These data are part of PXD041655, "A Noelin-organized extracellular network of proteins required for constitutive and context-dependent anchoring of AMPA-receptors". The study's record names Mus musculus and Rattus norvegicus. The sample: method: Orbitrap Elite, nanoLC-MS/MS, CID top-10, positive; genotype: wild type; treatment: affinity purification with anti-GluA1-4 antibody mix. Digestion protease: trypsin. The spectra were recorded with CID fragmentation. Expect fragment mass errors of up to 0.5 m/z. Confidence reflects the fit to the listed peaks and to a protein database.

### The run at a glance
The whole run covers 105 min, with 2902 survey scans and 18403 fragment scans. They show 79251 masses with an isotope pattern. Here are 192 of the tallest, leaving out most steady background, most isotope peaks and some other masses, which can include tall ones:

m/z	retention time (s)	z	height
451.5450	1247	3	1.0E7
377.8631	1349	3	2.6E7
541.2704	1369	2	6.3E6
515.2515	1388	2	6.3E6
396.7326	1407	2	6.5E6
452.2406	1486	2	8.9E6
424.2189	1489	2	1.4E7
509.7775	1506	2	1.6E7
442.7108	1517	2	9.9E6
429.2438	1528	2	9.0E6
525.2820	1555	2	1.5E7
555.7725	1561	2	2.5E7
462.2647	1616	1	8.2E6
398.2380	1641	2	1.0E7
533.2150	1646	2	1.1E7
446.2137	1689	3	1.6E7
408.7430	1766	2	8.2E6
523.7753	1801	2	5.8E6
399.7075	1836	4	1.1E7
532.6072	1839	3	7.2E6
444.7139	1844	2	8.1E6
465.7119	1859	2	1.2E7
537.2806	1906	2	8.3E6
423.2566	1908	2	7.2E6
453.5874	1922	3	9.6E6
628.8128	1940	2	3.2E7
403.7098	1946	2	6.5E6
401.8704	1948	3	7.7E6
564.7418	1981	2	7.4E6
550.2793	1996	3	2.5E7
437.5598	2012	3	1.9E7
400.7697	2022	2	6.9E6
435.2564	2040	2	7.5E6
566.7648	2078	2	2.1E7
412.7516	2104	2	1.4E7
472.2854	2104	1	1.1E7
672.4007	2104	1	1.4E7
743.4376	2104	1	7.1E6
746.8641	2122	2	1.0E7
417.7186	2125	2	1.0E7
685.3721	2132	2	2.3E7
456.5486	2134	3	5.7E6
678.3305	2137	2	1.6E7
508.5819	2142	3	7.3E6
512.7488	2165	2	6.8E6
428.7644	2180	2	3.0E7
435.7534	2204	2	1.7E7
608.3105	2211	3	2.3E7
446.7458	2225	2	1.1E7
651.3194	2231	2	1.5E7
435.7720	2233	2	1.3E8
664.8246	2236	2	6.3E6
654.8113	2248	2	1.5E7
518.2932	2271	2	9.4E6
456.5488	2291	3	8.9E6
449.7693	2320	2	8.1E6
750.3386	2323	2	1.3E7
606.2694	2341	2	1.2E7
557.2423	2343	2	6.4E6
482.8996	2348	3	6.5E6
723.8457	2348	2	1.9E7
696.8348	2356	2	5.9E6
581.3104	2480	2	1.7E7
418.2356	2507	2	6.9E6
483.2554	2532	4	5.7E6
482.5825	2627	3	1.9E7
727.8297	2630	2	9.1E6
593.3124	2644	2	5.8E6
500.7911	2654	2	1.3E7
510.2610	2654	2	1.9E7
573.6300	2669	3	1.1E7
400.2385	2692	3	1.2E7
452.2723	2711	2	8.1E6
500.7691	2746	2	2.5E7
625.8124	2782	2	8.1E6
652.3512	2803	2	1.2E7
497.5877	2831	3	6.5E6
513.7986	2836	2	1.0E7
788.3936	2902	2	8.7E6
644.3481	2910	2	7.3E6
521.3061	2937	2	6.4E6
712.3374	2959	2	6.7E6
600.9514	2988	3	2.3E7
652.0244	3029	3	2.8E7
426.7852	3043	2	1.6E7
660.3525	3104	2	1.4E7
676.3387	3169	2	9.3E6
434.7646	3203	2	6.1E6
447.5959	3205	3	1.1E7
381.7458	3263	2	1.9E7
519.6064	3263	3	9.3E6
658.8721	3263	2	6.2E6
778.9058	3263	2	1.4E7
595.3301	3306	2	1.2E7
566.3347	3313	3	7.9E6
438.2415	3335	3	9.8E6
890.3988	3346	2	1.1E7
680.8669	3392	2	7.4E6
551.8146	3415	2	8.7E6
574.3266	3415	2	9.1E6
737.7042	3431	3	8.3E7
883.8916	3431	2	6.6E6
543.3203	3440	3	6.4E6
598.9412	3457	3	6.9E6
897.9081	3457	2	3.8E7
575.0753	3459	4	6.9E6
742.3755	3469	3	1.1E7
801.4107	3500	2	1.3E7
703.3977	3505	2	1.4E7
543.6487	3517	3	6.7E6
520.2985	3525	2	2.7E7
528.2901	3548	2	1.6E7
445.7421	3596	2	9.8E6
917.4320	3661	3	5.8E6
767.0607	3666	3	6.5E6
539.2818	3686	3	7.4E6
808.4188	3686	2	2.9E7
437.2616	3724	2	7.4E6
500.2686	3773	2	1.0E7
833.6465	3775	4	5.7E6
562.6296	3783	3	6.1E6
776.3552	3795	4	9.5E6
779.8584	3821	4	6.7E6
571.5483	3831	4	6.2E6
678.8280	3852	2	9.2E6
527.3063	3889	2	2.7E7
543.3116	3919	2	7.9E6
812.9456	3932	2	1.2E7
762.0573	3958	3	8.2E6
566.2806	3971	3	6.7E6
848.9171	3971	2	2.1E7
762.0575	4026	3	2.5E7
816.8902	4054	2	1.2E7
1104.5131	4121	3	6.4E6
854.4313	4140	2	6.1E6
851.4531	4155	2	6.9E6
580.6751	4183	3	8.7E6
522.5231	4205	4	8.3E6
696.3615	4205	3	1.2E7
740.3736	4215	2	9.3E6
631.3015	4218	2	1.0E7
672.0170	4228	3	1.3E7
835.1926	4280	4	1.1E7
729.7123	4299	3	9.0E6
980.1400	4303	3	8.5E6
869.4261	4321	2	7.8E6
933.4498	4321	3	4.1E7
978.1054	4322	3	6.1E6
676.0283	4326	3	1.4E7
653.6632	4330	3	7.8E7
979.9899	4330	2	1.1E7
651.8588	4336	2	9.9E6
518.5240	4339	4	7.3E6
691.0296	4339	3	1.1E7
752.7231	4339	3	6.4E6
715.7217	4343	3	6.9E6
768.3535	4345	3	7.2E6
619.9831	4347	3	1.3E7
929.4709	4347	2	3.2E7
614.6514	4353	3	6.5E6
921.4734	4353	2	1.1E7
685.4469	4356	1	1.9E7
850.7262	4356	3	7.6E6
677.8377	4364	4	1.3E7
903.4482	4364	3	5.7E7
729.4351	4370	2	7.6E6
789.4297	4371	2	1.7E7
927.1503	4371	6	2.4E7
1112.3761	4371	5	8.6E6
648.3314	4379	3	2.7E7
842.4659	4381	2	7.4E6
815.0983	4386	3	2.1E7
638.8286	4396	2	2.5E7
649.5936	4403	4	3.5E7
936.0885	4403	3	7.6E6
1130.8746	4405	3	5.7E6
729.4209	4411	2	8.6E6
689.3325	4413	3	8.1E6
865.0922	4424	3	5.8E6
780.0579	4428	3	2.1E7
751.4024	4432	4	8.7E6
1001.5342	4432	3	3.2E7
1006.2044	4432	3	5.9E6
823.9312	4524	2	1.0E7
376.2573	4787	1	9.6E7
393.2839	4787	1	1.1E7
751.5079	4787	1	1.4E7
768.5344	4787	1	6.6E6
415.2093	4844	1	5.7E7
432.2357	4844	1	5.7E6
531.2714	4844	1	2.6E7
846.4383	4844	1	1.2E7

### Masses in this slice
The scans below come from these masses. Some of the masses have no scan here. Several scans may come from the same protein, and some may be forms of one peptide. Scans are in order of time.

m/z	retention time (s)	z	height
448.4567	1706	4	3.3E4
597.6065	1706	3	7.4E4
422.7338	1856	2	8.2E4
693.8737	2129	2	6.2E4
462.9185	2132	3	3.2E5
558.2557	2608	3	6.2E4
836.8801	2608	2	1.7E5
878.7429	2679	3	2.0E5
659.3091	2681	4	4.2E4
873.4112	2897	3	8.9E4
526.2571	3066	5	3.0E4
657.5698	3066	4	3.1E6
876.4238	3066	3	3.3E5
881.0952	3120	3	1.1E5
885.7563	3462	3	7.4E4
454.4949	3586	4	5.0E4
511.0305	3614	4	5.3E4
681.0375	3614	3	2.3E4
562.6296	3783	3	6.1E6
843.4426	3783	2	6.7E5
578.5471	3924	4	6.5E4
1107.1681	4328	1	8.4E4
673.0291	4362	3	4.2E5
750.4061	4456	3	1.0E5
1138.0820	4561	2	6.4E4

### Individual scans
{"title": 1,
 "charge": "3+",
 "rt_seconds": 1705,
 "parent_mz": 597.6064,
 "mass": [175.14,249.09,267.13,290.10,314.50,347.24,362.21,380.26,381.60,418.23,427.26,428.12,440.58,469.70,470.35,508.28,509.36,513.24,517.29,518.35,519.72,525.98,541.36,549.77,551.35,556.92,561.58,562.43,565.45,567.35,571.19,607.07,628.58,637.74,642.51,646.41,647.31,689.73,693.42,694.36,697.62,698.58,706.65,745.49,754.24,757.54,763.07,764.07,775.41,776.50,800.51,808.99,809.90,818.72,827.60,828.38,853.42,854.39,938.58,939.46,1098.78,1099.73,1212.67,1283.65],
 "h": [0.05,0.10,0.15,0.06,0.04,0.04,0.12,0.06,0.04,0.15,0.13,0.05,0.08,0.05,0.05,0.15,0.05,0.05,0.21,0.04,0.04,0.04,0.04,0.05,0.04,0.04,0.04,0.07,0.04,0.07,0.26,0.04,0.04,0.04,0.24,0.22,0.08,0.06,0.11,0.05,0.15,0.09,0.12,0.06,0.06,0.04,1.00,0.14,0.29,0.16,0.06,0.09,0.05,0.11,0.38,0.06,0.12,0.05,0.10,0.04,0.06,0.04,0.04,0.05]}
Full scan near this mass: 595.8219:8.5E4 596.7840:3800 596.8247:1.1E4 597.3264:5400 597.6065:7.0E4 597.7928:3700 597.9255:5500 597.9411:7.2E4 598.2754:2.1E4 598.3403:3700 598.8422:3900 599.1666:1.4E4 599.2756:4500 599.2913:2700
Putative peptide: HELQANC(+57.02)YEEVKDR
Assignment confidence: firm
Could also be: none close
Peak identities: y1 (175.14), b2-H2O (249.09), b2 (267.13), b6++ (347.24), b3-H2O (362.21), b3 (380.26), y3 (418.23), b7++ (427.26), y7++ (469.70), b4 (508.28), b4 isotope (509.36), y4 (517.29), y4 isotope (518.35), y8++ (549.77), a5 (551.35), b10++ (637.74), y10++ (642.51), y5 (646.41), y5 isotope (647.31), b6 (693.42), b6 isotope (694.36), y11++ (706.65), y12++ (763.07), y6 (775.41), y6 isotope (776.50), b13++ (808.99), y13++ (827.60), b7 (853.42), b7 isotope (854.39), y7 (938.58), y7 isotope (939.46), y9 (1212.67), y10 (1283.65)

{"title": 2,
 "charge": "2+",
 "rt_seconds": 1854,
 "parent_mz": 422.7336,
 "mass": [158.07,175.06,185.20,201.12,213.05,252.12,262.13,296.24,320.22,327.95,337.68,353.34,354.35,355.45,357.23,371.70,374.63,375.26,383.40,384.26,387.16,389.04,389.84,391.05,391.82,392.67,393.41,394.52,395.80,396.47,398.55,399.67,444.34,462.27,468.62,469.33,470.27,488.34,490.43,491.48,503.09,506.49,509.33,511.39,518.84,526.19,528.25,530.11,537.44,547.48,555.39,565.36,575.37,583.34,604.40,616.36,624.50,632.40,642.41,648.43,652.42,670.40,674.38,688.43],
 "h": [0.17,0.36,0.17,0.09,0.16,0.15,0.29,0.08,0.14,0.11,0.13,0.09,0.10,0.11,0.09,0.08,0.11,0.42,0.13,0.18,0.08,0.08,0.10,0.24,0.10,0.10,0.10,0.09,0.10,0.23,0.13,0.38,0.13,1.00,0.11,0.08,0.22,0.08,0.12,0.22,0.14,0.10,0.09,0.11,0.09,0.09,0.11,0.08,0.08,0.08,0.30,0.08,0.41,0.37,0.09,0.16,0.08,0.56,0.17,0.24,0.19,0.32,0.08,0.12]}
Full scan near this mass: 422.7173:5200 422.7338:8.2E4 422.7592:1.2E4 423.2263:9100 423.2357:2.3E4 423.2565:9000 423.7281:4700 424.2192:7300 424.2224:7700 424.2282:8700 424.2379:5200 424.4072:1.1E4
Putative peptide: (+27.99)-RPTSLSR
Assignment confidence: fair
Could also be: none close
Peak identities: y1-NH3 (158.07), y1 (175.06), b1 (185.20), y2 (262.13), y3-H2O (357.23), y3 (375.26), y4 (462.27), b4 (470.27), b5-H2O (565.36), b5 (583.34), y6-H2O or a6 (642.41), b6 (670.40)

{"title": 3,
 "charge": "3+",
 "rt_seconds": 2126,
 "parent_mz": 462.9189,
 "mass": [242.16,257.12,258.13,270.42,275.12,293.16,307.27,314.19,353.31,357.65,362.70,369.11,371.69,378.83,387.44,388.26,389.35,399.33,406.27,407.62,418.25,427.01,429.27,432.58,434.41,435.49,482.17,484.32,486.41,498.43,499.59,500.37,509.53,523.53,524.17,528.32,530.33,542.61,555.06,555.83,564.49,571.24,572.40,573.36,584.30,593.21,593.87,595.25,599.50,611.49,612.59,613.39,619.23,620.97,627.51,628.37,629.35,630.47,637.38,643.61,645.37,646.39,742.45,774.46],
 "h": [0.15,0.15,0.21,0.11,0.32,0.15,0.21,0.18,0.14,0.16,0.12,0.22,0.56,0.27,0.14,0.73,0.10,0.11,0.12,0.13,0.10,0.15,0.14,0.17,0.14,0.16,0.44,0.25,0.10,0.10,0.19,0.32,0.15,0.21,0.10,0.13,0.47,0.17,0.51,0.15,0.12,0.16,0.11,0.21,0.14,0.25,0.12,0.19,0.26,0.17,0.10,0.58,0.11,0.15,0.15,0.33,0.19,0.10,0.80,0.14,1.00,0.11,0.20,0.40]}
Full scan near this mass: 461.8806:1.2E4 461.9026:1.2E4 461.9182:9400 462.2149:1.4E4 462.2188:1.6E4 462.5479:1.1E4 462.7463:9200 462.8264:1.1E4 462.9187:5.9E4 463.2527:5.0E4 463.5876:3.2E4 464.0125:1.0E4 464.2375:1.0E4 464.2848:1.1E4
Putative peptide: EEEEKVAAILGAK
Assignment confidence: firm
Could also be: none close
Peak identities: y3-H2O (257.12), y3-NH3 (258.13), y3 (275.12), y8++ (371.69), y4 (388.26), y4 isotope (389.35), y5-NH3 (484.32), b9++ or y10++ (500.37), b5 (645.37), b5 isotope (646.39), y8 (742.45)

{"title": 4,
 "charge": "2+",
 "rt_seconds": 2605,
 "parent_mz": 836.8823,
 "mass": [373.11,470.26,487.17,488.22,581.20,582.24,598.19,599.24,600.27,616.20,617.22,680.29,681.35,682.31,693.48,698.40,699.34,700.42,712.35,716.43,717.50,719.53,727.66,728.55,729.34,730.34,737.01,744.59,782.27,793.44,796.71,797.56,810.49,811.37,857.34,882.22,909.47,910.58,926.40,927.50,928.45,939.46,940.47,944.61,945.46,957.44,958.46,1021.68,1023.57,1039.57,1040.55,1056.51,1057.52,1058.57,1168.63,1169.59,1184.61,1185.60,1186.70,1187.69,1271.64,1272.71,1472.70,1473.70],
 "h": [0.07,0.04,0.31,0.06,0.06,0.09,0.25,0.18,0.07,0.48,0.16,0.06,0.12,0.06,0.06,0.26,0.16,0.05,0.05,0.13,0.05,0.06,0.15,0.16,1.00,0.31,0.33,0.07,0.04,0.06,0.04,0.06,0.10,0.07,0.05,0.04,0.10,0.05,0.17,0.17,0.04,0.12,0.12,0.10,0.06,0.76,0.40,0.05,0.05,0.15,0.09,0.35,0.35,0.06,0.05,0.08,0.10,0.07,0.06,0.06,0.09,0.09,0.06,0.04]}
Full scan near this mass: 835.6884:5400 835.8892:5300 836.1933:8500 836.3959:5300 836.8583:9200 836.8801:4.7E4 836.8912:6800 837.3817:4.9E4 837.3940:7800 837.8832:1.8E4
Putative peptide: SISNSQVEVLENC(+57.02)GH
Assignment confidence: firm
Could also be: none close
Peak identities: y3 (373.11), y4 (487.17), y4 isotope (488.22), y5-H2O (598.19), y5 (616.20), y12++ (693.48), b7-H2O (698.40), y6-NH3 (712.35), b7 (716.43), b7 isotope (717.50), y6 (729.34), y6 isotope (730.34), y13++ (737.01), y14++ (793.44), b9-H2O (926.40), b9-NH3 (927.50), b9-NH3 isotope (928.45), y8-H2O (939.46), y8-NH3 (940.47), b9 (944.61), b9 isotope (945.46), y8 (957.44), y8 isotope (958.46), b10-H2O (1039.57), y9 (1056.51), b11-H2O (1168.63), b11-NH3 (1169.59), y10 (1184.61), y10 isotope (1185.60), y11 (1271.64), a12 (1272.71), y13 (1472.70), y13 isotope (1473.70)

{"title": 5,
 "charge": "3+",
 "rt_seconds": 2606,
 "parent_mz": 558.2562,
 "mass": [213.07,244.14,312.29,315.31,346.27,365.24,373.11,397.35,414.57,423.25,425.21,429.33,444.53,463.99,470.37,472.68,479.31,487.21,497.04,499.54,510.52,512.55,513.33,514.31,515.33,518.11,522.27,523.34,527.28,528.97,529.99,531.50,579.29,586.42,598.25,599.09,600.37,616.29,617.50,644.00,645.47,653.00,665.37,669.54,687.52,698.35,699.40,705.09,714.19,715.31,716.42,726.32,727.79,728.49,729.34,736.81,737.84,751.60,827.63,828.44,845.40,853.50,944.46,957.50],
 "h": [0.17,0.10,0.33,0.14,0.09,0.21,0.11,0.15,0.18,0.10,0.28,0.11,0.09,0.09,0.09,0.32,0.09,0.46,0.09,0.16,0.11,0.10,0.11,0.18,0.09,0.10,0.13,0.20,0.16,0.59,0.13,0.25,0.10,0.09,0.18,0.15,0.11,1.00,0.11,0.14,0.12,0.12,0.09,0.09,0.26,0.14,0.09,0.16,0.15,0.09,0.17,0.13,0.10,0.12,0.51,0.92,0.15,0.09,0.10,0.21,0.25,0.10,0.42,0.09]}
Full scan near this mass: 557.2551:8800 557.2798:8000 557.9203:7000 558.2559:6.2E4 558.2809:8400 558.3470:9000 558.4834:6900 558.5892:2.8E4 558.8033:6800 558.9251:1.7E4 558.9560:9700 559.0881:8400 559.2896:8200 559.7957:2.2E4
Same neutral mass as scan 4, at another charge and at about the same time. Shared peaks include that scan's b7, b9, y3, y4, y5, y6, y8 and y13++.
Putative peptide: SISNSQVEVLENC(+57.02)GH
Assignment confidence: firm
Could also be: none close
Peak identities: y2 (213.07), y3 (373.11), b8++ (423.25), b9++ (472.68), y8++ (479.31), y4 (487.21), y9++ (528.97), y5-H2O (598.25), y5 (616.29), b7-H2O (698.35), b7 (716.42), y6 (729.34), y13++ (736.81), y7 (828.44), b8 (845.40), b9 (944.46), y8 (957.50)

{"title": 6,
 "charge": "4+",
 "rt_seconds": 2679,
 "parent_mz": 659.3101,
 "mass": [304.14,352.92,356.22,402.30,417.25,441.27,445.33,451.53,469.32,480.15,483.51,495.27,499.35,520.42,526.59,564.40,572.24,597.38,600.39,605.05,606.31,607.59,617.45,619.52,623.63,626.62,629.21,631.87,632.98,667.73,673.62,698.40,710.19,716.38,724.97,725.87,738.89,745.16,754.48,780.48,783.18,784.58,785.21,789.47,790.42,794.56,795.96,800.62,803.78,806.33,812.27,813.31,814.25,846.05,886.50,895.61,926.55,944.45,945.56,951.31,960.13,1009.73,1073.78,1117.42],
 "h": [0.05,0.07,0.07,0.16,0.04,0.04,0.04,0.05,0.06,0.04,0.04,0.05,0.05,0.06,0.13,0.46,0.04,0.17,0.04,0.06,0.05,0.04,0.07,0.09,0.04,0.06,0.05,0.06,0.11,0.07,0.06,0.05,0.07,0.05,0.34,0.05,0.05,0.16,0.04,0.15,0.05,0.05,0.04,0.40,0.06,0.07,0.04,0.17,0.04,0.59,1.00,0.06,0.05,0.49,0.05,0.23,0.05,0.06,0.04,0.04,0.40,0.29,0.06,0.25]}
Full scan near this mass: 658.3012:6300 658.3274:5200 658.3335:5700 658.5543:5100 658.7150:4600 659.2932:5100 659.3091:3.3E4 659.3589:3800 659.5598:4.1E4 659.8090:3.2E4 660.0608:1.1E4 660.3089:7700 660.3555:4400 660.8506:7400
Against scan 5, this peptide measures about 961.46 Da heavier. Recurring here: that scan's b9. Shifted by that mass, divided by the ion's charge: that scan's y8++ to 960.13 (y16++ here), y9++ to 1009.73 (y17++ here).
Putative peptide: SISNSQVEVLENC(+47.98)GHSVVM(+15.99)ERPR
Assignment confidence: good
Could also be: none close
Peak identities: b4 or y6++ (402.30), y13+++ (526.59), y14+++ (564.40), y15+++ (597.38), b6 (617.45), b7-H2O (698.40), y12++ (724.97), y19+++ (745.16), y13-H2O++ (780.48), y13++ (789.47), y21+++ (812.27), y14++ (846.05), y15++ (895.61), b9-H2O (926.55), b9 (944.45), b9 isotope (945.56), y16++ (960.13), y17++ (1009.73), y19++ (1117.42)

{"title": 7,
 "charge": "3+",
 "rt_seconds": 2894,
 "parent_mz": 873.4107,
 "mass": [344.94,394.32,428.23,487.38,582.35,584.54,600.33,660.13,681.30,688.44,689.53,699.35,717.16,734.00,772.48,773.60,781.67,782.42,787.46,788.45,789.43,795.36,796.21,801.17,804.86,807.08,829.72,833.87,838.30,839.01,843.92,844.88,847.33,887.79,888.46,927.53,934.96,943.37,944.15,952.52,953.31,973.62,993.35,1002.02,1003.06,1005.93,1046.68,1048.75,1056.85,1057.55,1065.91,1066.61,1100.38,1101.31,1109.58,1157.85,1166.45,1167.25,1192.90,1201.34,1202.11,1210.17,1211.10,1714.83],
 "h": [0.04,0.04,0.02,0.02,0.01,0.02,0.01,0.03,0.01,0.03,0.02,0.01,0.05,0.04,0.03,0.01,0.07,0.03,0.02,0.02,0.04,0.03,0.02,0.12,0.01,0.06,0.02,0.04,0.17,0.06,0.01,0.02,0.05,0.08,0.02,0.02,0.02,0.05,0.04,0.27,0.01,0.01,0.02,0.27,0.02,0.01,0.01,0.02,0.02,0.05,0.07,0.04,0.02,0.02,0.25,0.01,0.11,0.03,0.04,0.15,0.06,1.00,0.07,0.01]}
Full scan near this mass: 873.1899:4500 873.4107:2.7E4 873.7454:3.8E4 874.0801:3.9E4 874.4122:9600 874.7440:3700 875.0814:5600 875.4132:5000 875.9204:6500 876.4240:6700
Against scan 6, this peptide measures about 16.00 Da lighter. Moved by the same mass, divided by the ion's charge: that scan's y13++ to 781.67, y14++ to 838.30, y15++ to 887.79.
Putative peptide: SISNSQVEVLENC(+47.98)GHSVVMERPR
Assignment confidence: good
Could also be: none close
Peak identities: y5++ (344.94), y6++ (394.32), y8++ (487.38), y10++ (584.54), y11++ (660.13), y5 (688.44), y5 isotope (689.53), y13++ (781.67), y6 (787.46), y21-NH3+++ or y21-H2O+++ (801.17), y14++ (838.30), y15++ (887.79), b9-NH3 (927.53), b10 (1057.55), y20++ (1166.45), y21-NH3++ (1201.34)

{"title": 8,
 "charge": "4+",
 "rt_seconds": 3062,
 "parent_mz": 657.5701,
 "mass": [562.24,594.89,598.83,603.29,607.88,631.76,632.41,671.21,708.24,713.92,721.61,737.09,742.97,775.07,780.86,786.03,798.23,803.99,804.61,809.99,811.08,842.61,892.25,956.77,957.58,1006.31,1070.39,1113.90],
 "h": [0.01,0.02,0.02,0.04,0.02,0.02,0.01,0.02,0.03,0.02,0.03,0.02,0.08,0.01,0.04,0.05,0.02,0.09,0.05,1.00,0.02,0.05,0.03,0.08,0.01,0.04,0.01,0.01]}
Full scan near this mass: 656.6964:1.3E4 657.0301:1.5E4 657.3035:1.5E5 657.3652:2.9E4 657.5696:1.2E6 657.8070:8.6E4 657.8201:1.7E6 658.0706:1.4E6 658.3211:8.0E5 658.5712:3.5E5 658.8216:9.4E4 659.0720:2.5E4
Against scan 7, the neutral mass is about 9.04 Da heavier. Moved by the same mass, divided by the ion's charge: scan 7's y13++ to 786.03, y14++ to 842.61, y15++ to 892.25.
Putative peptide: SISNSQVEVLENC(+57.02)GHSVVMERPR
Assignment confidence: good
Could also be: none close
Peak identities: y12++ (721.61), y19+++ (742.97), y20+++ (780.86), y13++ (786.03), y21-H2O+++ (803.99), y21+++ (809.99), y14++ (842.61), y15++ (892.25), y16++ (956.77), y17++ (1006.31)

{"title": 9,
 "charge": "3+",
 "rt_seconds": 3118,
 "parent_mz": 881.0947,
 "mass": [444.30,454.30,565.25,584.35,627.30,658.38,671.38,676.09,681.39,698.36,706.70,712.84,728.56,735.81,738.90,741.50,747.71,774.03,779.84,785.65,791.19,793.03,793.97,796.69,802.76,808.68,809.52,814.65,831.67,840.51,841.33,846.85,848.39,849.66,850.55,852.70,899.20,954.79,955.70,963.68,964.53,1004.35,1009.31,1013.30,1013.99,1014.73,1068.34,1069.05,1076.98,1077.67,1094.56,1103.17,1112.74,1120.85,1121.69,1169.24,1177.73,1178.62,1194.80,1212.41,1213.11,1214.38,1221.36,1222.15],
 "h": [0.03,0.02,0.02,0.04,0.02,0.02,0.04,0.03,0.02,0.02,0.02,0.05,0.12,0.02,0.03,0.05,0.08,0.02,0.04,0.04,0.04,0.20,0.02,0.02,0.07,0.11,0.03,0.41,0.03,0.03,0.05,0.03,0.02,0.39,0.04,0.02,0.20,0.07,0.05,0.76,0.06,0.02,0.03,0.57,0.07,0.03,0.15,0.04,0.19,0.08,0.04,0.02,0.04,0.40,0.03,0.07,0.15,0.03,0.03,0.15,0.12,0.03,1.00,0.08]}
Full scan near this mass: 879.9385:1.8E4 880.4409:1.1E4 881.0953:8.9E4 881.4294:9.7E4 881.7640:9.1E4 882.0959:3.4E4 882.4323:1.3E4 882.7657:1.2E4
Compared with scan 8, this peptide measures about 14.01 Da heavier. Shifted by that mass, divided by the ion's charge: scan 8's y12++ to 728.56, y13++ to 793.03, y14++ to 849.66, y15++ to 899.20, y16++ to 963.68.
Putative peptide: SISNSQVEVLENC(+71.04)GHSVVMERPR
Assignment confidence: fair
Could also be: none close
Peak identities: y12++ (728.56), y13++ (793.03), y21+++ (814.65), y14++ (849.66), y15++ (899.20), y16++ (963.68), y17++ (1013.30), y18-H2O++ or y18-NH3++ (1068.34), y18++ (1076.98), y19++ (1120.85), y20++ (1177.73), y21-H2O++ or y21-NH3++ (1212.41), y21++ (1221.36)

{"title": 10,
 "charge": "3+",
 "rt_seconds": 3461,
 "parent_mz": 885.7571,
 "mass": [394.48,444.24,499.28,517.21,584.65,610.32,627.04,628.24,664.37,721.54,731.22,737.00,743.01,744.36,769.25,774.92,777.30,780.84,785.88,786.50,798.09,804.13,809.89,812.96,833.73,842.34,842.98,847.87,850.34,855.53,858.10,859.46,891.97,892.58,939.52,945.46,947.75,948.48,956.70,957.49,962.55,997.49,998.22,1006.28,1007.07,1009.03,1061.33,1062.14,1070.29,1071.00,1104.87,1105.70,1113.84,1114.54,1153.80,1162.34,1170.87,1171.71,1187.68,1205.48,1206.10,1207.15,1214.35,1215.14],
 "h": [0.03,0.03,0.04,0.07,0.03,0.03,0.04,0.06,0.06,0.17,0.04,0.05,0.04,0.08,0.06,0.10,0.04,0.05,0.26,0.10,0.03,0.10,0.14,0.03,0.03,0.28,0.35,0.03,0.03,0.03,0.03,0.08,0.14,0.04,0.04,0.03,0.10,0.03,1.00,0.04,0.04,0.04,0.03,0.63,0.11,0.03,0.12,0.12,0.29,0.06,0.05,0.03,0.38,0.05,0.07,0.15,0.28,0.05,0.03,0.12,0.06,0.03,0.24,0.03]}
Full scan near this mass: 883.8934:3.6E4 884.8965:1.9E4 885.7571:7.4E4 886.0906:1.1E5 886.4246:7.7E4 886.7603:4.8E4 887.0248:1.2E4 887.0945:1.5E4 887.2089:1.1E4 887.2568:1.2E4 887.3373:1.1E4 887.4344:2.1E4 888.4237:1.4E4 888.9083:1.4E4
Relative to scan 8, the neutral mass is about 28.00 Da heavier. The peaks in common include scan 8's y12++, y13++, y15++, y16++, y17++ and y21+++.
Putative peptide: (+27.99)-SISNSQVEVLENC(+57.02)GHSVVMERPR
Assignment confidence: fair
Could also be: S(+27.99)ISNSQVEVLENC(+57.02)GHSVVMERPR, speculative; SIS(+27.99)NSQVEVLENC(+57.02)GHSVVMERPR, speculative
Peak identities (first sequence): b5-H2O (499.28), b5 (517.21), b6-NH3 (628.24), y11++ (664.37), y12++ (721.54), b7 (744.36), y20-H2O+++ (774.92), y13++ (785.88), y21+++ (809.89), y14++ or b15++ (842.34), y15++ (891.97), y16++ (956.70), y17++ (1006.28), y18++ (1070.29), y19++ (1113.84), b20++ (1114.54), y20++ (1170.87), y21++ (1214.35)

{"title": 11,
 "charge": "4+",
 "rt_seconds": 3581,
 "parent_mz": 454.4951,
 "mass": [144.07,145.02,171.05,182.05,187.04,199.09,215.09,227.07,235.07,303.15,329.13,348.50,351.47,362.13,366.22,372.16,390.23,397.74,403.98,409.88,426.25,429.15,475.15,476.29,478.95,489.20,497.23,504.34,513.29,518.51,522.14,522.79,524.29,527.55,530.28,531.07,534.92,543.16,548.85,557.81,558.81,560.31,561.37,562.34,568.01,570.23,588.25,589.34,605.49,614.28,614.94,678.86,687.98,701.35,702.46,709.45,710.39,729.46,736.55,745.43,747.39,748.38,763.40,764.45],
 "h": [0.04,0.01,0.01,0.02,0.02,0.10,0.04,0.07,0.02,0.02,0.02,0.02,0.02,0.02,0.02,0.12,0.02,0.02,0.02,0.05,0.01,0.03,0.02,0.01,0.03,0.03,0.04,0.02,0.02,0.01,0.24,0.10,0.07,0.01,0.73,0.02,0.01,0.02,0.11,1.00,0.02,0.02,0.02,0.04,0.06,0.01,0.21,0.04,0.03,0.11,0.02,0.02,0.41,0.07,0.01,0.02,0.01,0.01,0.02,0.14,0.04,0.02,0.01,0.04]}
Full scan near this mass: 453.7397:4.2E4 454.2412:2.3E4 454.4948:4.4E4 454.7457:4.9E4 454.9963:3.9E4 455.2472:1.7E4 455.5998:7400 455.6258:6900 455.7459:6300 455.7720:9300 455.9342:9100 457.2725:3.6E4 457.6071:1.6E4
Putative peptide: LIVDFLASVHN(+0.98)TDNKK
Assignment confidence: fair
Could also be: LIVDFLASVHNTDN(+0.98)KK, speculative
Peak identities (first sequence): a2 (199.09), b2 (227.07), y3-NH3 or y10+++ (372.16), y8++ (478.95), y9++ (522.14), y14+++ (530.28), y10++ (557.81), b5 (588.25), b5 isotope (589.34), y11++ (614.28), y12++ (687.98), b6 (701.35), b6 isotope (702.46), y13++ (745.43)

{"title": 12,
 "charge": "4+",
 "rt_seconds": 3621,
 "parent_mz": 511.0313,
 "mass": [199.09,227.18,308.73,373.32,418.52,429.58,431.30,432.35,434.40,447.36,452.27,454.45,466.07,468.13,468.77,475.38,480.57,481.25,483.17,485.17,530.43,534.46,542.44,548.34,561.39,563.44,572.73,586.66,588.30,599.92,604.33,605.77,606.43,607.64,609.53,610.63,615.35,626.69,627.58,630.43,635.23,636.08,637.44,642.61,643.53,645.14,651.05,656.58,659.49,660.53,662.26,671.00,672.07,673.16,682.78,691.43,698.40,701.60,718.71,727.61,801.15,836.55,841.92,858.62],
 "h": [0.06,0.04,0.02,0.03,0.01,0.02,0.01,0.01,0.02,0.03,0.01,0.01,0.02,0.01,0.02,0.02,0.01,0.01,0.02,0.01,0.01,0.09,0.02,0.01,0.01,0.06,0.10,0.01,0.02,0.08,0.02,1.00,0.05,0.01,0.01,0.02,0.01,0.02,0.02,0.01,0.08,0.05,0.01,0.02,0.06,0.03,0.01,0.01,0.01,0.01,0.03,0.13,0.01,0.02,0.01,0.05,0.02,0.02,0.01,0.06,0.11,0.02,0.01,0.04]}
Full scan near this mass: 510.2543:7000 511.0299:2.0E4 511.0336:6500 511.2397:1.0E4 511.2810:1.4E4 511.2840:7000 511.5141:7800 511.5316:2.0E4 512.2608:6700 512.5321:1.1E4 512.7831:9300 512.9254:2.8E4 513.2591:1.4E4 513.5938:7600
Putative peptide: LIVDFLASVHNTDNKKLN
Assignment confidence: firm
Could also be: none close
Peak identities: a2 (199.09), b2 (227.18), y5++ (308.73), y14+++ (534.46), y15+++ (572.73), b5 (588.30), b11++ or y16+++ (605.77), y11++ (635.23), y17+++ (643.53), y12++ (671.00), y13++ (727.61), y14++ (801.15), y15++ (858.62)

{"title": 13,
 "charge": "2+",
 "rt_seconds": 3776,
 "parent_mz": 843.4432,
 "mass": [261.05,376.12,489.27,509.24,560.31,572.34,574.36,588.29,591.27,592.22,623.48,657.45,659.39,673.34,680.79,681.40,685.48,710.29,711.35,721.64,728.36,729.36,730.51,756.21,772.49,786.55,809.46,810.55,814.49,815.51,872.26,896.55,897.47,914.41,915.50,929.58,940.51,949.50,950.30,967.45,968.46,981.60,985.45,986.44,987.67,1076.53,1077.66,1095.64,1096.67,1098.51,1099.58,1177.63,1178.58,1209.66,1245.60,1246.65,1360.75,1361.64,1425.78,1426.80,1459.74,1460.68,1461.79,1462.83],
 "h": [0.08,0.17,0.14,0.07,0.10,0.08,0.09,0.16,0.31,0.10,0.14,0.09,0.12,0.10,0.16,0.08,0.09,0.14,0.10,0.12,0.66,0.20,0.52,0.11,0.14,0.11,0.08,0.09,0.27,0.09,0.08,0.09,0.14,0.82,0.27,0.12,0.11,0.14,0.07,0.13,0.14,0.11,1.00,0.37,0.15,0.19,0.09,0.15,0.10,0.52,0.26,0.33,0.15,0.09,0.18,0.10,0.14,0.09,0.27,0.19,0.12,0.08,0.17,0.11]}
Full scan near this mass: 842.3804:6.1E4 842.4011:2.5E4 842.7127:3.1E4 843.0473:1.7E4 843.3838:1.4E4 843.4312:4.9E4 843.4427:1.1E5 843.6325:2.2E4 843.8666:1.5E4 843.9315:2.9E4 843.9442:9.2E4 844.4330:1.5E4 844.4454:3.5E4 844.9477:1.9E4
Compared with scan 12, the neutral mass is about 355.22 Da lighter. The peaks in common include scan 12's b5. Moved by the same mass, divided by the ion's charge: that scan's y14++ to 623.48 (y11++ here), y15++ to 680.79 (y12++ here).
Putative peptide: LIVDFLASVHNTDNK
Assignment confidence: firm
Could also be: none close
Peak identities: y2 (261.05), y3 (376.12), a5 (560.31), b5 (588.29), y5 (591.27), y5 isotope (592.22), y11++ (623.48), a6 (673.34), y12++ (680.79), y6-H2O (710.29), y6 (728.36), y6 isotope (729.36), y13++ (730.51), b7 (772.49), y7-H2O (809.46), y8 (914.41), y8 isotope (915.50), b9-H2O (940.51), y9-H2O (967.45), y9-NH3 (968.46), y9 (985.45), y9 isotope (986.44), b10 (1095.64), b10 isotope (1096.67), y10 (1098.51), y10 isotope (1099.58), b11 (1209.66), y11 (1245.60), y11 isotope (1246.65), y12 (1360.75), y12 isotope (1361.64), b13 (1425.78), b13 isotope (1426.80), y13 (1459.74), y13 isotope (1460.68)

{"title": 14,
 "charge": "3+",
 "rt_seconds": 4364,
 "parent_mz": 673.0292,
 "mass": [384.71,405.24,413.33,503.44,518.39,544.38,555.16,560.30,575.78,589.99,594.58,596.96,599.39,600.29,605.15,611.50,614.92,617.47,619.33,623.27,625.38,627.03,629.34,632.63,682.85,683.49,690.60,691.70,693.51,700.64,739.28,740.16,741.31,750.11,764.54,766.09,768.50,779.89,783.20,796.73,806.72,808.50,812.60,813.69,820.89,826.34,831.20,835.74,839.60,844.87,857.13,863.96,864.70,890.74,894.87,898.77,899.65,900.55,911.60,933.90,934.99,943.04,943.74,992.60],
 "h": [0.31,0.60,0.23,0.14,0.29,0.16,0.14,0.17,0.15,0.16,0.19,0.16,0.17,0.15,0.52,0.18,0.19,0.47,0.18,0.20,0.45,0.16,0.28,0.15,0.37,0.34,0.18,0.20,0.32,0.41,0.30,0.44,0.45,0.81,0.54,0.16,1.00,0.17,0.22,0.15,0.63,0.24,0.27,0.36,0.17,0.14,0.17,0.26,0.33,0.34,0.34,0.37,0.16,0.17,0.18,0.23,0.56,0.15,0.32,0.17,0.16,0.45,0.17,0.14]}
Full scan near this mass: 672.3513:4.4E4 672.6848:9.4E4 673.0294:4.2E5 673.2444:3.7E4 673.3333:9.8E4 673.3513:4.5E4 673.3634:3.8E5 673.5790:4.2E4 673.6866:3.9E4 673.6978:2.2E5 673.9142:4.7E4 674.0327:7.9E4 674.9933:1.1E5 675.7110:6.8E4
Putative peptide: none found

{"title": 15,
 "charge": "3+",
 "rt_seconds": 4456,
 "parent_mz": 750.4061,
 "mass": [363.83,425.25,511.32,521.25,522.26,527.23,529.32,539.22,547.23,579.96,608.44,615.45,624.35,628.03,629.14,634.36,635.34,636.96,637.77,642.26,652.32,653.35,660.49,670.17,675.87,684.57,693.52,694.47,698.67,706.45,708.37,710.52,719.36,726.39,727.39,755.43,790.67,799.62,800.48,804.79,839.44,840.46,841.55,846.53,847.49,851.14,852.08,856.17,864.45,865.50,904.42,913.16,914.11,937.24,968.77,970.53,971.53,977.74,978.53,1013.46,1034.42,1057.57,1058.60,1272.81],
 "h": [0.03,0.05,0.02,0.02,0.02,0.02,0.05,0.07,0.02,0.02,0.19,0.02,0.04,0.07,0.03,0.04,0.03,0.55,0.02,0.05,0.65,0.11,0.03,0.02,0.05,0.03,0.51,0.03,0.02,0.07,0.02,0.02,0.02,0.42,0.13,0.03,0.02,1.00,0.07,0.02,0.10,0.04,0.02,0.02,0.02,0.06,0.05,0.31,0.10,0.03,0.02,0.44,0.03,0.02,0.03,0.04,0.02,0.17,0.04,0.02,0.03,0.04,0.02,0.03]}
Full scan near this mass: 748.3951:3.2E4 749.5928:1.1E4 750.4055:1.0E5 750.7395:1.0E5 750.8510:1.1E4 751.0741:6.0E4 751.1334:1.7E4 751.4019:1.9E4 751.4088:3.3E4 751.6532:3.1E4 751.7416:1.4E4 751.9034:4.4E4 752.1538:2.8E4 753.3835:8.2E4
Putative peptide: (-17.03)-QLAENLVIIGGTSMLPGFLHR
Assignment confidence: firm
Could also be: none close
Peak identities: y6++ (363.83), y9++ (529.32), b5 (539.22), y10++ (579.96), y11++ (608.44), a6 (624.35), b6-H2O (634.36), y12++ (636.96), b6 (652.32), b6 isotope (653.35), y13++ (693.52), y6 (726.39), y6 isotope (727.39), y15++ (799.62), y7 (839.44), y7 isotope (840.46), y16++ (856.17), b8 (864.45), b8 isotope (865.50), y17++ or b18++ (913.16), y8 (970.53), y8 isotope (971.53), y18++ (977.74), y9 (1057.57), y9 isotope (1058.60)

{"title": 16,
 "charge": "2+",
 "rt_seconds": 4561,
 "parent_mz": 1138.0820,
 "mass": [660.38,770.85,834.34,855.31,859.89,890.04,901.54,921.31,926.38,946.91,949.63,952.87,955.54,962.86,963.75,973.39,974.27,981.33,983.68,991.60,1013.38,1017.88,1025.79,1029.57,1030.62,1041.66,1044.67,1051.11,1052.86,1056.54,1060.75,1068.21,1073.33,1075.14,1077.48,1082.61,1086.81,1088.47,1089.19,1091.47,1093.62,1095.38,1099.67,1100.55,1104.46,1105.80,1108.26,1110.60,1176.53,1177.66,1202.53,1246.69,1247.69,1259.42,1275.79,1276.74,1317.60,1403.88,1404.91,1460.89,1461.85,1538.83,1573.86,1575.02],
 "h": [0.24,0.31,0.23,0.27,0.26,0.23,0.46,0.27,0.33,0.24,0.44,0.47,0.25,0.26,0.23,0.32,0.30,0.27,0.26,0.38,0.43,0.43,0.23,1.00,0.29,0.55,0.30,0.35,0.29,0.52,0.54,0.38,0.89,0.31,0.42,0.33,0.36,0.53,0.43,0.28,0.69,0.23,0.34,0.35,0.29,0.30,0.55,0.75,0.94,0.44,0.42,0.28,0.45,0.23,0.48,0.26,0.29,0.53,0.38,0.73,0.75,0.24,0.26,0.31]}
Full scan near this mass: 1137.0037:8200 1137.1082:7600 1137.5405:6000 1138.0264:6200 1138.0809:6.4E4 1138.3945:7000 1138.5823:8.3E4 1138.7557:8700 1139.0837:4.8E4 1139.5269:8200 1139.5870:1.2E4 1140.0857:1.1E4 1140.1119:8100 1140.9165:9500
Putative peptide: ANC(+57.02)VAWLGGAVFGALQDILGSR
Assignment confidence: good
Could also be: none close
Peak identities: y6 (660.38), b8-NH3 (855.31), y8 (901.54), y9-NH3 (955.54), b10-NH3 (983.68), y10 (1029.57), y10 isotope (1030.62), b11 (1099.67), y11 (1176.53), y11 isotope (1177.66), b12 (1246.69), y12 (1275.79), y12 isotope (1276.74), y14 (1403.88), y14 isotope (1404.91), y15 (1460.89), y15 isotope (1461.85), y16 (1573.86), y16 isotope (1575.02)

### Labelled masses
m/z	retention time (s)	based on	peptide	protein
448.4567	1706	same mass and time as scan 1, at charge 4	HELQANC(+57.02)YEEVKDR	Cfl1
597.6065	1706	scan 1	HELQANC(+57.02)YEEVKDR	Cfl1
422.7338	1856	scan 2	(+27.99)-RPTSLSR (uncertain)	Dnajb2 (or a close relative), if the peptide is right
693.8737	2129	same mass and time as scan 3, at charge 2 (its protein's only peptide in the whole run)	EEEEKVAAILGAK	Otud6a (rests on one peptide)
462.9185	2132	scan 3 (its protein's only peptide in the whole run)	EEEEKVAAILGAK	Otud6a (rests on one peptide)
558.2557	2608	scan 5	SISNSQVEVLENC(+57.02)GH	Abhd6
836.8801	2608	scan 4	SISNSQVEVLENC(+57.02)GH	Abhd6
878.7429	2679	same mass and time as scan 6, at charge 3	SISNSQVEVLENC(+47.98)GHSVVM(+15.99)ERPR	Abhd6
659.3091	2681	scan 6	SISNSQVEVLENC(+47.98)GHSVVM(+15.99)ERPR	Abhd6
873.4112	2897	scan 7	SISNSQVEVLENC(+47.98)GHSVVMERPR	Abhd6
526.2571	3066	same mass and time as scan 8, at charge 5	SISNSQVEVLENC(+57.02)GHSVVMERPR	Abhd6
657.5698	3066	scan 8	SISNSQVEVLENC(+57.02)GHSVVMERPR	Abhd6
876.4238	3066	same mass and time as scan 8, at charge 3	SISNSQVEVLENC(+57.02)GHSVVMERPR	Abhd6
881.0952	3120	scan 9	SISNSQVEVLENC(+71.04)GHSVVMERPR (uncertain)	Abhd6, if the peptide is right
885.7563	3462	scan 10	(+27.99)-SISNSQVEVLENC(+57.02)GHSVVMERPR (site uncertain)	Abhd6
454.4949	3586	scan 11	LIVDFLASVHN(+0.98)TDNKK (site uncertain)	Abhd6
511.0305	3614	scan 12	LIVDFLASVHNTDNKKLN	Abhd6
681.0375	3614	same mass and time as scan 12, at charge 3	LIVDFLASVHNTDNKKLN	Abhd6
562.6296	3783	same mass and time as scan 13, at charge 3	LIVDFLASVHNTDNK	Abhd6
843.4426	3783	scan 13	LIVDFLASVHNTDNK	Abhd6
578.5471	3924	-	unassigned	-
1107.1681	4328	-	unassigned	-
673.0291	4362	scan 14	unassigned	-
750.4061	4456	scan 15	(-17.03)-QLAENLVIIGGTSMLPGFLHR	Actr10
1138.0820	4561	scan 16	ANC(+57.02)VAWLGGAVFGALQDILGSR	Actr10

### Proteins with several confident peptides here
- Scans 4, 5, 6, 7, 8, 10, 11, 12 and 13: 5 peptides of Monoacylglycerol lipase ABHD6 (Abhd6, Q8R2Y0). These scans cover residues 292-314 and 319-336 of its 336 residues. Scan 9 may belong here too.
- Scans 15 and 16: 2 peptides of Actin-related protein 10 (Actr10, Q9QZB7). These scans cover residues 298-318 and 350-371 of its 417 residues.